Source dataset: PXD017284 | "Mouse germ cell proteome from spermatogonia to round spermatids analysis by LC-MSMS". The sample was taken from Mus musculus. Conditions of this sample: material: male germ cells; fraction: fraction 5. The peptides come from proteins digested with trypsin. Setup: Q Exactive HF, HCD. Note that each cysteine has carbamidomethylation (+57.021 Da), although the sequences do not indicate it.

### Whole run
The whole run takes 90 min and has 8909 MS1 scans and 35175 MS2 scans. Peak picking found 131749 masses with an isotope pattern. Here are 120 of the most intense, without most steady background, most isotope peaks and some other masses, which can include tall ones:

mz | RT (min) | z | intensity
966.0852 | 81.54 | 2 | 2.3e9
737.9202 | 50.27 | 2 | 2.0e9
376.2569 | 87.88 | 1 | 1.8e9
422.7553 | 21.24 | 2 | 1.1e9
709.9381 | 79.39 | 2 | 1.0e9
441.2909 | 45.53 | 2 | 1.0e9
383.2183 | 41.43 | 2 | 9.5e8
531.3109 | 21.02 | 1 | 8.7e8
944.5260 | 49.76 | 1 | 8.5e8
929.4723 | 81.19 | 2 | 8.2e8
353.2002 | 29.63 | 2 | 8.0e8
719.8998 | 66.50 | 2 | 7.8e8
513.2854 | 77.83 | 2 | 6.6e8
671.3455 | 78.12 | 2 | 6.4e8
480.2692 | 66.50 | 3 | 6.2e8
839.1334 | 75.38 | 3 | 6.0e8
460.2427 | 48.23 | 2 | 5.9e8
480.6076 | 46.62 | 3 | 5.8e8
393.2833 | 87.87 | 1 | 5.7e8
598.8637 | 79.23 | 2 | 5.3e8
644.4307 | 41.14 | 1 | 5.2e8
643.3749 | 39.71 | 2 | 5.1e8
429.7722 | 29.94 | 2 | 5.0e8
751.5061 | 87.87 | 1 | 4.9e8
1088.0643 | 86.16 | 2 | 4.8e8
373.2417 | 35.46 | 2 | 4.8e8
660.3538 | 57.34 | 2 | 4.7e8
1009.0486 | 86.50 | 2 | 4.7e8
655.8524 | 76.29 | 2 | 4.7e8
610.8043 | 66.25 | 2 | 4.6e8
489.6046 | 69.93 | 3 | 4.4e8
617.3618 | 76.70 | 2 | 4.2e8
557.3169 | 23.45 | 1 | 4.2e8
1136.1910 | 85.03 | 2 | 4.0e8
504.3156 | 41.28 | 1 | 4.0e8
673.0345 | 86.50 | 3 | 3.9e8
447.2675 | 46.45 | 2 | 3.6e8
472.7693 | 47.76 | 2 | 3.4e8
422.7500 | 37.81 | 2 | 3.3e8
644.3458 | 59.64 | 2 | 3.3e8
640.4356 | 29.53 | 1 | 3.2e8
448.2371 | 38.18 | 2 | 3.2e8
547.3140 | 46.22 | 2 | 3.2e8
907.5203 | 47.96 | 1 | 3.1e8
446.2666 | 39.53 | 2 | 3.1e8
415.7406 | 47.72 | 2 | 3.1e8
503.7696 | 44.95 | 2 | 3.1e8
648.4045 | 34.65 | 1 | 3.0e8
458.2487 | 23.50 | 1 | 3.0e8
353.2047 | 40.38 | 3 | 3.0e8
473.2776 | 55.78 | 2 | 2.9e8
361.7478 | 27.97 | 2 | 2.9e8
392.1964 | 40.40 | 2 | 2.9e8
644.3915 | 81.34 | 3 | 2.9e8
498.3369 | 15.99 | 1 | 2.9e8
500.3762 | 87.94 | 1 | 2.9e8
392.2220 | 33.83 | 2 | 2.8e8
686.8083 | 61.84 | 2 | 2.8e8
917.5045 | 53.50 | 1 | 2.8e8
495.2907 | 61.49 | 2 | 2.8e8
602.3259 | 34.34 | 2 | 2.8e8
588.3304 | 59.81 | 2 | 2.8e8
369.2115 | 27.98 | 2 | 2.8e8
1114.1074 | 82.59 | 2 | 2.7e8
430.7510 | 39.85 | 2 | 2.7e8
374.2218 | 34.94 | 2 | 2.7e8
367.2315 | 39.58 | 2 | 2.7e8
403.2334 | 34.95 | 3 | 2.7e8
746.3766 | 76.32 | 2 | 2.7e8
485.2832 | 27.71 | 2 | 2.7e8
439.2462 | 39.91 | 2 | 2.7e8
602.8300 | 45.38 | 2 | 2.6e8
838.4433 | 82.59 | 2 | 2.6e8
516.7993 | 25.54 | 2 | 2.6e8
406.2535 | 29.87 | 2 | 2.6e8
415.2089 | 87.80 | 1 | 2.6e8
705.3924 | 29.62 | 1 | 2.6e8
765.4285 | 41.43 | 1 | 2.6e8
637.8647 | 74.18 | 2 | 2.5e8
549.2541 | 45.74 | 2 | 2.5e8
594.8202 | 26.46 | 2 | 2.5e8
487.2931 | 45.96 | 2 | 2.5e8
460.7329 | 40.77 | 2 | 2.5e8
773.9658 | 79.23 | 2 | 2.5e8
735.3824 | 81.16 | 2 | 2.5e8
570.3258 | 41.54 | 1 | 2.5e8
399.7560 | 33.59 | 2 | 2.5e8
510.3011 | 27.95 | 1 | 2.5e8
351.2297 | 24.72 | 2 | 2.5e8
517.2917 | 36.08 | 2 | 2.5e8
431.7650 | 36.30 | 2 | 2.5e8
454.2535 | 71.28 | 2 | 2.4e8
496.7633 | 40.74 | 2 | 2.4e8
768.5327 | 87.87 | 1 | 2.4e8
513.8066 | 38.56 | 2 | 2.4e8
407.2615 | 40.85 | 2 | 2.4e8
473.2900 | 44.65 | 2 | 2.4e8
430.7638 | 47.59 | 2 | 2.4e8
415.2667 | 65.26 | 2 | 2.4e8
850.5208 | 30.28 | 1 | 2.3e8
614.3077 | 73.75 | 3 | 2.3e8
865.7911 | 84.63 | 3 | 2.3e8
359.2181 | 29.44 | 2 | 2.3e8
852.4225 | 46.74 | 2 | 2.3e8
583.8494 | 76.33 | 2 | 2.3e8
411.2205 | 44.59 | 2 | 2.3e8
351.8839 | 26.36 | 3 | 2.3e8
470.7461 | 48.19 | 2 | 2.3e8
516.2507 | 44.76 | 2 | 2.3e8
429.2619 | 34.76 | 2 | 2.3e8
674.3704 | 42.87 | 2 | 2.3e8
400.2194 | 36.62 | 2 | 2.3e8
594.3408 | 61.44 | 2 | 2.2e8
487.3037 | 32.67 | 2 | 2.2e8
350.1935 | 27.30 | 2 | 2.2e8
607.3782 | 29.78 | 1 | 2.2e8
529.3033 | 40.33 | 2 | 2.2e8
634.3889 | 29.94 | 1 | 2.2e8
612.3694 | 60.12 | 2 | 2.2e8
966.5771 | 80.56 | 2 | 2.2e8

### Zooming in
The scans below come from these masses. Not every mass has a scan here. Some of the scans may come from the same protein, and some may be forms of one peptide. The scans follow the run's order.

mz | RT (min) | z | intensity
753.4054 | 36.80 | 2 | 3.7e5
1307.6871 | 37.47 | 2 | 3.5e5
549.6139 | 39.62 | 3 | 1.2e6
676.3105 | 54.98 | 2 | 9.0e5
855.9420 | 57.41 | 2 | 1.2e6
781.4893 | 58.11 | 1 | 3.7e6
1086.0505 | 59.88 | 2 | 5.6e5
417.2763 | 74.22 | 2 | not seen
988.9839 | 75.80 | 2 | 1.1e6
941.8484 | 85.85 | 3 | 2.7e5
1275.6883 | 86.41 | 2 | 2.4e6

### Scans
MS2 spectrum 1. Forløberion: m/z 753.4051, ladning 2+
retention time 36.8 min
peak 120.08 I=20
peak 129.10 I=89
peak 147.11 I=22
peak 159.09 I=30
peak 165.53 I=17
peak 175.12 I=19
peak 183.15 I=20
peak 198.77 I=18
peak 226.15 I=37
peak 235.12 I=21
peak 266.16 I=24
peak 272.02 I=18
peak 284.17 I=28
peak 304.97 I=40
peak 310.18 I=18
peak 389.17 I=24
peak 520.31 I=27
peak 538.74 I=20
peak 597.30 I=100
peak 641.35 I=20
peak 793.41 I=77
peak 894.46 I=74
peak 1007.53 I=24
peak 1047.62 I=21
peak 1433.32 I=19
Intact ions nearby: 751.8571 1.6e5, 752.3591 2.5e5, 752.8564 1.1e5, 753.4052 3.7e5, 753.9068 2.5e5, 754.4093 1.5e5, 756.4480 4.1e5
Assignment: KPSWLTPVPESHK (confident)
Protein: Proteasome activator complex subunit 4 (Psme4, Q5SSW2)
Labelled peaks:
ion	m/z
y1-H2O	129.10
y1	147.11
imm W	159.09
b2	226.15
y2-H2O	266.16
y2	284.17
y5	597.30
y7	793.41
y8	894.46

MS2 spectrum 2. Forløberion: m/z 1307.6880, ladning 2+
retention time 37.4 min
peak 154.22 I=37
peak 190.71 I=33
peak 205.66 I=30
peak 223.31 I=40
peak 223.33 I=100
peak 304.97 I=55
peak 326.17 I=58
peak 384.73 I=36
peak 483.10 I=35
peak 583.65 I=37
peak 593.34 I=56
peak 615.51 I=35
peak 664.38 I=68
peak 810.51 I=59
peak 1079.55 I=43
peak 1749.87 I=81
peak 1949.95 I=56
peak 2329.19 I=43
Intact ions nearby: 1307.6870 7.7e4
Assignment: VVASVHASISGSSASSTSSTPEVKPLK with an M+1 precursor (possible)
Protein: Arf-GAP domain and FG repeat-containing protein 1 (Agfg1, Q8K2K6), if the peptide is right
Labelled peaks:
ion	m/z
internal PEV	326.17
b6	593.34
y7	810.51
y22²⁺	1079.55
y18	1749.87

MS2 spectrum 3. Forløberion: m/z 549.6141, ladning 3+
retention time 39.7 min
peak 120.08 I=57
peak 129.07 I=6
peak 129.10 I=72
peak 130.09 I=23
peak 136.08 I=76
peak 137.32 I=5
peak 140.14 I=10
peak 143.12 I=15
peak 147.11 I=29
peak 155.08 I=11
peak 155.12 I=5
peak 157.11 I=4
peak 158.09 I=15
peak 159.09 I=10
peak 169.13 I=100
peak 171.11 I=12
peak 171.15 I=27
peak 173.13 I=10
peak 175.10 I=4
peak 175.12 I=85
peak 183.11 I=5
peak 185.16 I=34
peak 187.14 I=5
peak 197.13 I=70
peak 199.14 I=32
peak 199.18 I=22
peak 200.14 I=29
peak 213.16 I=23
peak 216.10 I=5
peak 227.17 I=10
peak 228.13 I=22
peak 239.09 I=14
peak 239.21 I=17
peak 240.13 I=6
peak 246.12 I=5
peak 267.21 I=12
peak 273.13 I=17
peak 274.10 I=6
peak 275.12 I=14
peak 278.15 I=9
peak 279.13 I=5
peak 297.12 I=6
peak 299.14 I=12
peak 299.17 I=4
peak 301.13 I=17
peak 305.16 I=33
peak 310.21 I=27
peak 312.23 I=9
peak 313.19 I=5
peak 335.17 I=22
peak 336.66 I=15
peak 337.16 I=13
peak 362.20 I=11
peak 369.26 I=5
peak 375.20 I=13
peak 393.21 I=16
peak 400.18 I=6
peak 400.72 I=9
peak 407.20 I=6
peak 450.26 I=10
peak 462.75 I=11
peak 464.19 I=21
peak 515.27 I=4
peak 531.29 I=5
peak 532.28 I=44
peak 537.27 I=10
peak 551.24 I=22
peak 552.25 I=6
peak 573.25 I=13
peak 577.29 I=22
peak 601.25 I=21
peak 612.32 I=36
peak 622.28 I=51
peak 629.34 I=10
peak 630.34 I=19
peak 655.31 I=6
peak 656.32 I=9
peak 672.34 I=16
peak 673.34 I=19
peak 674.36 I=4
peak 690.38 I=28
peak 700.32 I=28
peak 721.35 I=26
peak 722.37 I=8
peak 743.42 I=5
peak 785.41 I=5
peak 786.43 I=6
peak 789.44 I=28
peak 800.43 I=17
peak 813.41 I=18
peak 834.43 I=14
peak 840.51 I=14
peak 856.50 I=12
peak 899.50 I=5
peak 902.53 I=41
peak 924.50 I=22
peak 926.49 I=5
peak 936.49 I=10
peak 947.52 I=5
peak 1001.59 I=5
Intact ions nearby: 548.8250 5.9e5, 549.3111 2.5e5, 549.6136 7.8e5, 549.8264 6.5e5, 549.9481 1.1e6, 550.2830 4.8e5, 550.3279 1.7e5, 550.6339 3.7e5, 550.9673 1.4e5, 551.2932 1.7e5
Assignment: YYHHVLLVASEGMK (confident)
Protein: Tetratricopeptide repeat protein 21B (Ttc21b, Q0HA38)
Labelled peaks:
ion	m/z
y1-H2O	129.10
y1-NH3	130.09
imm Y	136.08
y1	147.11
internal SEG	274.10
y2	278.15
a2	299.14
b4²⁺	301.13
y3	335.17
b6²⁺	407.20
b3	464.19
y5	551.24
a4	573.25
b4	601.25
y6	622.28
b5	700.32
y7	721.35
b6	813.41
y8	834.43
b7	926.49
y9	947.52

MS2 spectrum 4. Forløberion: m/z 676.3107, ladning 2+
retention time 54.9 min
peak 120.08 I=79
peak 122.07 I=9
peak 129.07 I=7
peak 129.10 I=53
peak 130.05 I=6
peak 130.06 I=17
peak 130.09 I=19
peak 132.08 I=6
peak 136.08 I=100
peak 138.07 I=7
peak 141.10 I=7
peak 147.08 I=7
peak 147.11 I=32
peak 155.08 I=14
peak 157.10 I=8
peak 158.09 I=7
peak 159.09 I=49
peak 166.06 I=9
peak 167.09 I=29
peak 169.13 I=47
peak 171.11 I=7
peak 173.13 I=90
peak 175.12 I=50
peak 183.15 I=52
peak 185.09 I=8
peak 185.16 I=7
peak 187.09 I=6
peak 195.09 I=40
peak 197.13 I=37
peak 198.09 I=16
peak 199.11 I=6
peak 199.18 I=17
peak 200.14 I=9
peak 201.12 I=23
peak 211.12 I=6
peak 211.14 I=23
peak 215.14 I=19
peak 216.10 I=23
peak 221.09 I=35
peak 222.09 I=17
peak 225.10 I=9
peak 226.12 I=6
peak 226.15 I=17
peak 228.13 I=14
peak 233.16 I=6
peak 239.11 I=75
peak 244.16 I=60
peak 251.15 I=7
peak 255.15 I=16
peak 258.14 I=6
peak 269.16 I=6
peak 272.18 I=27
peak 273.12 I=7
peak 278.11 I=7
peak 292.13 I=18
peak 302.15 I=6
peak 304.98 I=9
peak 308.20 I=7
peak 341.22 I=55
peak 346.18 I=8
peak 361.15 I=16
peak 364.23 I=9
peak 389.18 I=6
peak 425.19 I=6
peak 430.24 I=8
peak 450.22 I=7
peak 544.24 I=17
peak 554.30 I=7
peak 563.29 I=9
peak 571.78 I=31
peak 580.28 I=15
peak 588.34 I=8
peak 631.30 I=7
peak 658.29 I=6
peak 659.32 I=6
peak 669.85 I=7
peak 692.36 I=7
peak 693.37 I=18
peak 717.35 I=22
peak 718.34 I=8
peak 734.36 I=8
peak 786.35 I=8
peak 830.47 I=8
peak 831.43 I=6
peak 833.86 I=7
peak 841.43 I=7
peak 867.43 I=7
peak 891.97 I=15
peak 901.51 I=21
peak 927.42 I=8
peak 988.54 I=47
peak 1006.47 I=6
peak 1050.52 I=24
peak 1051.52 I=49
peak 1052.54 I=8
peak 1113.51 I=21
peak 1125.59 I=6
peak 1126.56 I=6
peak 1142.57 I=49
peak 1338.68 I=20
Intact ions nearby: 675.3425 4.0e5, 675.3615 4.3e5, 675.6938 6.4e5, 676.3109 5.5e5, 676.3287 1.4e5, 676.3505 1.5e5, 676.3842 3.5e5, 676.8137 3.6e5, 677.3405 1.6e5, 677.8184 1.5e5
Assignment: THWGYYNWPK (confident)
Protein: Proteasome activator complex subunit 4 (Psme4, Q5SSW2)
Labelled peaks:
ion	m/z
y1-H2O	129.10
y1-NH3	130.09
imm Y	136.08
y1	147.11
imm W	159.09
a2	211.12
y2-H2O	226.15
b2	239.11
y2	244.16
b3	425.19
y3	430.24
y8	1113.51
Looks chimeric with: LLHSALEVLSNR/2 at m/z 676.39, with y1 175.12, b3 364.23, y5 588.34, y7 830.47, y8 901.51, y9 988.54

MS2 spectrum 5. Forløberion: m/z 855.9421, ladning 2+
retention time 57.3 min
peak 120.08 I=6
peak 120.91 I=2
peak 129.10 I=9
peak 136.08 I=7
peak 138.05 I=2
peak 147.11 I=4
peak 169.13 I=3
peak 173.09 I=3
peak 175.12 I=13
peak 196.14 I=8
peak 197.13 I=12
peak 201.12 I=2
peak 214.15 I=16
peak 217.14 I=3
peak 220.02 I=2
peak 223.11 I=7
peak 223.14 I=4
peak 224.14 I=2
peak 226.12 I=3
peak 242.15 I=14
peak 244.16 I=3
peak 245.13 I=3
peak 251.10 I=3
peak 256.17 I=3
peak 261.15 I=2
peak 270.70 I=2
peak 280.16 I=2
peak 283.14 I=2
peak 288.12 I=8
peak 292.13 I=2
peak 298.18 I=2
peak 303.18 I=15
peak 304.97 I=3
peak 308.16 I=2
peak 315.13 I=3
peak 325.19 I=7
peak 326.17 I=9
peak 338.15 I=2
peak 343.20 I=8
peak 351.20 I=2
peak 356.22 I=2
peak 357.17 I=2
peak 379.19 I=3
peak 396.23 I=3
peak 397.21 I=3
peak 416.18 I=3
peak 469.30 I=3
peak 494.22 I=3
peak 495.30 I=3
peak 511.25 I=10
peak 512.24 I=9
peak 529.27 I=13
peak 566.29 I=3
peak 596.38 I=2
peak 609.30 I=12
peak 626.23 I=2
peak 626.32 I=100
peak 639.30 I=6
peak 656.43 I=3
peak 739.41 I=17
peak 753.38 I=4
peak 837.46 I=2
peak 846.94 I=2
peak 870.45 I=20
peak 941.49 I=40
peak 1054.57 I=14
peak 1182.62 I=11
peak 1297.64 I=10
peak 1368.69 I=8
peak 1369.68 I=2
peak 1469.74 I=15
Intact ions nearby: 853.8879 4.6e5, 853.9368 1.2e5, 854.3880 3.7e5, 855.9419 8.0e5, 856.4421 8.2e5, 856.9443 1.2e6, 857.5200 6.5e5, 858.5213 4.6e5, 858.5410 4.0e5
Assignment: QLTADQIAMLPPEQR (confident)
Protein: Cleavage stimulation factor subunit 2 (Cstf2, Q8BIQ5) (or a close relative)
Labelled peaks:
ion	m/z
internal TA	173.09
y1	175.12
a2	214.15
b2-H2O	224.14
b2	242.15
internal TAD	288.12
y2	303.18
internal ADQ	315.13
b3-H2O	325.19
b3-NH3	326.17
b3	343.20
internal DQI	357.17
b4-H2O	396.23
b4-NH3	397.21
internal TADQ	416.18
b5-H2O	511.25
b5-NH3	512.24
b5	529.27
y5-NH3	609.30
y5	626.32
b6-H2O	639.30
y6	739.41
b7-NH3	753.38
precursor-H2O²⁺	846.94
y7	870.45
y8	941.49
y9	1054.57
b11	1182.62
y11	1297.64
y12	1368.69
y13	1469.74

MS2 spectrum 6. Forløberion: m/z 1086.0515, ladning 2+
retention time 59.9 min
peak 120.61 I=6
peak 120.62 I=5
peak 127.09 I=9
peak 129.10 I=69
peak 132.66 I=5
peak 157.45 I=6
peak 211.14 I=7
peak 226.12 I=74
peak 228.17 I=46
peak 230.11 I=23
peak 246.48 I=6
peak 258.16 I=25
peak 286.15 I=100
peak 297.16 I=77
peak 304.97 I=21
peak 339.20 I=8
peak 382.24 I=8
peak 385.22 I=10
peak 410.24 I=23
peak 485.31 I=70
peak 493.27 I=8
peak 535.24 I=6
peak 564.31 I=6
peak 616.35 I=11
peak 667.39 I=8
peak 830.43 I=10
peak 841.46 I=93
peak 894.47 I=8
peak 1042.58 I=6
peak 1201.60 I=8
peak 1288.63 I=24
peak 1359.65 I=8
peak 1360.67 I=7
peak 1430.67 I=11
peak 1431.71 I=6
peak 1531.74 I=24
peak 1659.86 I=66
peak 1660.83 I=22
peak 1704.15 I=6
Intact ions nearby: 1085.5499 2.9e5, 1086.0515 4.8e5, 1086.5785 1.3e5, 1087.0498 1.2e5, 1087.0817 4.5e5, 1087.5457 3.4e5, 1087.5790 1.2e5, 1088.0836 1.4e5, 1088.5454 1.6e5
Assignment: TQPQALTAASTCVPQMPLQK with an M+1 precursor (probable)
Protein: ATP-dependent RNA helicase DDX51 (Ddx51, Q6P9R1)
Labelled peaks:
ion	m/z
y1-H2O	129.10
b2	230.11
internal PQA	297.16
internal PLQ	339.20
internal PQAL	410.24
y4	485.31
y5	616.35
y7	841.46
y10	1201.60
y11	1288.63
y12	1359.65
y14	1531.74

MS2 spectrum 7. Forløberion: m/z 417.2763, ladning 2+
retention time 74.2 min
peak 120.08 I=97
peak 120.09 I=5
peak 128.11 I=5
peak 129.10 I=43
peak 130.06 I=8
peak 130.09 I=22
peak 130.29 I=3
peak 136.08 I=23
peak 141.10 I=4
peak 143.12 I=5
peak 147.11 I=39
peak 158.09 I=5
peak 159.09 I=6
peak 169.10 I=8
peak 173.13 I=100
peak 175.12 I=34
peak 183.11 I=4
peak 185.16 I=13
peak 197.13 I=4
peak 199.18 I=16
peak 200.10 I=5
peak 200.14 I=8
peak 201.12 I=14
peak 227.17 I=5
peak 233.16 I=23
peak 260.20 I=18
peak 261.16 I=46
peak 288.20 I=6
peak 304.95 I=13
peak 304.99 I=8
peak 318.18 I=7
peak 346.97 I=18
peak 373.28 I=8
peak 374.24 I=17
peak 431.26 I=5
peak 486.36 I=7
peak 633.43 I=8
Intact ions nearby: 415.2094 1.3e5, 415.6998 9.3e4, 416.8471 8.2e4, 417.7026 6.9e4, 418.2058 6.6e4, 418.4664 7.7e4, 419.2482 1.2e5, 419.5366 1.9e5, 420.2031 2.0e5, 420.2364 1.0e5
Assignment: SLFLIIK (probable)
Protein: Proteasome activator complex subunit 4 (Psme4, Q5SSW2)
Labelled peaks:
ion	m/z
imm F	120.08
y1-H2O	129.10
y1-NH3	130.09
y1	147.11
a2	173.13
b2-H2O	183.11
internal LI-CO	199.18
b2	201.12
internal LI	227.17
internal LF-CO	233.16
y2	260.20
internal LF	261.16
y3	373.28
internal LFL	374.24
y4	486.36
y5	633.43

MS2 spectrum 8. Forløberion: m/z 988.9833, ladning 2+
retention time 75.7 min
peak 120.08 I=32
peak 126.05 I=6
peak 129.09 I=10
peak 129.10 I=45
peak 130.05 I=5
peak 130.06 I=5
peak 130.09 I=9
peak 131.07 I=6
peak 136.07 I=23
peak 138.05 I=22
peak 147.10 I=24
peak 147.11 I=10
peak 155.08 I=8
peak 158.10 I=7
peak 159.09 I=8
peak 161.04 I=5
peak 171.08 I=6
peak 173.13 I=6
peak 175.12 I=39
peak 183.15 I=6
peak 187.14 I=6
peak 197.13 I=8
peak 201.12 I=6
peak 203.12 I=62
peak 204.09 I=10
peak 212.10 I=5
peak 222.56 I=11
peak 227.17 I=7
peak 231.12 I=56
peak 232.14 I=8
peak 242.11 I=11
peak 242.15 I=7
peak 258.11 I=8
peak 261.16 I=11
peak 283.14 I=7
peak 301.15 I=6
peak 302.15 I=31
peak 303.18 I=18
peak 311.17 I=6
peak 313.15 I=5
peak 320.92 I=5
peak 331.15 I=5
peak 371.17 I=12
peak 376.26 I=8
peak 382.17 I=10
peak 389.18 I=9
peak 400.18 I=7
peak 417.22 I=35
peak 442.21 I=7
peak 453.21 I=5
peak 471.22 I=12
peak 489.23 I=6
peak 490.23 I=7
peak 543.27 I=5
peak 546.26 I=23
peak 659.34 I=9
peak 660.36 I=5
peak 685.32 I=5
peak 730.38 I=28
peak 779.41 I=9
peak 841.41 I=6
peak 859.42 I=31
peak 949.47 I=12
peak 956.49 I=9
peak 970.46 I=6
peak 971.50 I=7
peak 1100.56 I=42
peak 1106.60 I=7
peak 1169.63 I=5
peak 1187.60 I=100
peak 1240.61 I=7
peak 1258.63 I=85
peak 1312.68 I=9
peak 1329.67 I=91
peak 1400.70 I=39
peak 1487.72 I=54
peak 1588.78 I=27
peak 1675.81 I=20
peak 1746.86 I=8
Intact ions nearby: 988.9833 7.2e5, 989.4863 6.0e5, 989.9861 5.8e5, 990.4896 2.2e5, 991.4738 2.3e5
Assignment: MVASTSAAASLQEALENAGR (confident)
Protein: Nuclear pore complex protein Nup155 (Nup155, Q99P88)
Labelled peaks:
ion	m/z
internal SL-CO	173.13
y1	175.12
internal SL	201.12
a2	203.12
b2	231.12
y2	232.14
internal LQ	242.15
internal QE	258.11
internal SAAA	301.15
b3	302.15
y3	303.18
b4-H2O	371.17
b4	389.18
y4	417.22
b5	490.23
y5	546.26
y6	659.34
y7	730.38
y8-H2O	841.41
y8	859.42
y9-NH3	970.46
y10	1100.56
y11	1187.60
y12-H2O	1240.61
y12	1258.63
y13	1329.67
y14	1400.70
y15	1487.72
y16	1588.78
y17	1675.81
y18	1746.86

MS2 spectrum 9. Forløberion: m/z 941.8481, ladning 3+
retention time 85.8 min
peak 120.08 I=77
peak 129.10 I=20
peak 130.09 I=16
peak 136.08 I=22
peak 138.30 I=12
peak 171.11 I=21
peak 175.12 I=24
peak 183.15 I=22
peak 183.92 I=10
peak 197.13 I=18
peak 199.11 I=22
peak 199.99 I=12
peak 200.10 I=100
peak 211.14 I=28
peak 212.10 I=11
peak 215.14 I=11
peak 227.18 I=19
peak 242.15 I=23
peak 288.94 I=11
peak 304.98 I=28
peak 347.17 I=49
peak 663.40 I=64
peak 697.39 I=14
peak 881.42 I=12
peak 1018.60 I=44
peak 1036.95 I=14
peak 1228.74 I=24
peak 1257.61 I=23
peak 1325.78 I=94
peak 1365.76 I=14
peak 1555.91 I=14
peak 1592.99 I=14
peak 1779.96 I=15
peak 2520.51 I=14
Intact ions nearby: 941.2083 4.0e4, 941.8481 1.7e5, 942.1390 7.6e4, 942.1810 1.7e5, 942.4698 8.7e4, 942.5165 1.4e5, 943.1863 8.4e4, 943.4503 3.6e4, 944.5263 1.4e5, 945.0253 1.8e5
Assignment: AGIPTSSVFALHSTEPPISAQLLAFLR (probable)
Protein: Actin-histidine N-methyltransferase (Setd3, Q91WC0)
Labelled peaks:
ion	m/z
imm F	120.08
internal GI	171.11
y1	175.12
internal IP-CO	183.15
internal PT	199.11
internal AQ	200.10
internal IP	211.14
internal LL	227.18
b3	242.15
y12²⁺	663.40
y9	1018.60
y11	1228.74
y12	1325.78
y16	1779.96

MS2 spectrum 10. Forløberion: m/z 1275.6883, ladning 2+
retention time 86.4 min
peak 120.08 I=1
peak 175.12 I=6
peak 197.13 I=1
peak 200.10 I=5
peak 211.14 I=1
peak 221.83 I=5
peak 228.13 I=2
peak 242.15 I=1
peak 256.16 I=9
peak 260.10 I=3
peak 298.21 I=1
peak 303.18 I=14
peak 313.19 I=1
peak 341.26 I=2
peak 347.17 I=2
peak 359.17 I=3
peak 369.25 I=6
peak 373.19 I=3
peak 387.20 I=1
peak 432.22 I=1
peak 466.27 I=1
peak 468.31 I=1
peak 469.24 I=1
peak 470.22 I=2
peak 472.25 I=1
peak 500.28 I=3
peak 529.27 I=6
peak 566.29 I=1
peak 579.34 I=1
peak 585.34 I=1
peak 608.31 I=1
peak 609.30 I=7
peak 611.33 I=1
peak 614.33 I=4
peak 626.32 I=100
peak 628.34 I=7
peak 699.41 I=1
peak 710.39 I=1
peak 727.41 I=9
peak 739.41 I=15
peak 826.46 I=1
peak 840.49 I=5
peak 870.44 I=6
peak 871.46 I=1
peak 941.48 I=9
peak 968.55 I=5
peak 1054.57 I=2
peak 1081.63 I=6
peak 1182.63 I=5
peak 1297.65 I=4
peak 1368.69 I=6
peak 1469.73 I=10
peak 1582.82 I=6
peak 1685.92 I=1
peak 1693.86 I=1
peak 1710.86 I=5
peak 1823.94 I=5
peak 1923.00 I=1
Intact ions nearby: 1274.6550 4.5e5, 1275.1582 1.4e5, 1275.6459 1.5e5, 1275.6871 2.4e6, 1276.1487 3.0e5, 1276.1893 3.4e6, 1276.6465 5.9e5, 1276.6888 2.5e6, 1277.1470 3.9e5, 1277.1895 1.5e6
Against scan 5, this peptide measures about 839.49 Da heavier. Recurring here: that scan's y5, y6, y7, y8, y9, y11, y12 and y13. Shifted by that mass: that scan's b2 to 1081.63 (b10 here).
Assignment: AALIMQVLQLTADQIAMLPPEQR (confident)
Protein: Cleavage stimulation factor subunit 2 (Cstf2, Q8BIQ5) (or a close relative)
Labelled peaks:
ion	m/z
y1	175.12
internal LP	211.14
internal QV	228.13
internal LQ	242.15
b3	256.16
internal MQ	260.10
internal ALI	298.21
y2	303.18
a4	341.26
internal MQV	359.17
b4	369.25
internal IMQ	373.19
y3	432.22
internal IMQV	472.25
b5	500.28
y4	529.27
y5-H2O	608.31
y5-NH3	609.30
b6-NH3	611.33
y5	626.32
b6	628.34
b7-NH3	710.39
b7	727.41
y6	739.41
b8	840.49
y7	870.44
y8	941.48
b9	968.55
y9	1054.57
b10	1081.63
y10	1182.63
y11	1297.65
y12	1368.69
y13	1469.73
y14	1582.82
y15-NH3	1693.86
y15	1710.86
y16	1823.94
y17	1923.00

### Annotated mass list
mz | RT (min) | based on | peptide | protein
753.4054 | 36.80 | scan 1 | KPSWLTPVPESHK | Psme4
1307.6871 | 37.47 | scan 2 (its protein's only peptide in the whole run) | VVASVHASISGSSASSTSSTPEVKPLK with an M+1 precursor (uncertain) | Agfg1, if the peptide is right (rests on one peptide)
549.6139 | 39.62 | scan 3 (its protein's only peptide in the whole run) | YYHHVLLVASEGMK | Ttc21b (rests on one peptide)
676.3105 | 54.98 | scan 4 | THWGYYNWPK | Psme4
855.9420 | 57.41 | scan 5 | QLTADQIAMLPPEQR | Cstf2 (or a close relative)
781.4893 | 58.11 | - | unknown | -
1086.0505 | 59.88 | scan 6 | TQPQALTAASTCVPQMPLQK with an M+1 precursor | Ddx51
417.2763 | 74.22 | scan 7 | SLFLIIK | Psme4
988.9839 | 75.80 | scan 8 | MVASTSAAASLQEALENAGR | Nup155
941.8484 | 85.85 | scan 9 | AGIPTSSVFALHSTEPPISAQLLAFLR | Setd3
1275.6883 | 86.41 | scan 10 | AALIMQVLQLTADQIAMLPPEQR | Cstf2 (or a close relative)

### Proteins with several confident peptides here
- Scans 1, 4 and 7: 3 peptides of Proteasome activator complex subunit 4 (Psme4, Q5SSW2). These scans cover residues 375-387, 889-895 and 1272-1281 of its 1843 residues.
- Scans 5 and 10: 2 peptides of Cleavage stimulation factor subunit 2 (Cstf2, Q8BIQ5). These scans cover residues 541-563 of its 580 residues. Each could also come from a close relative.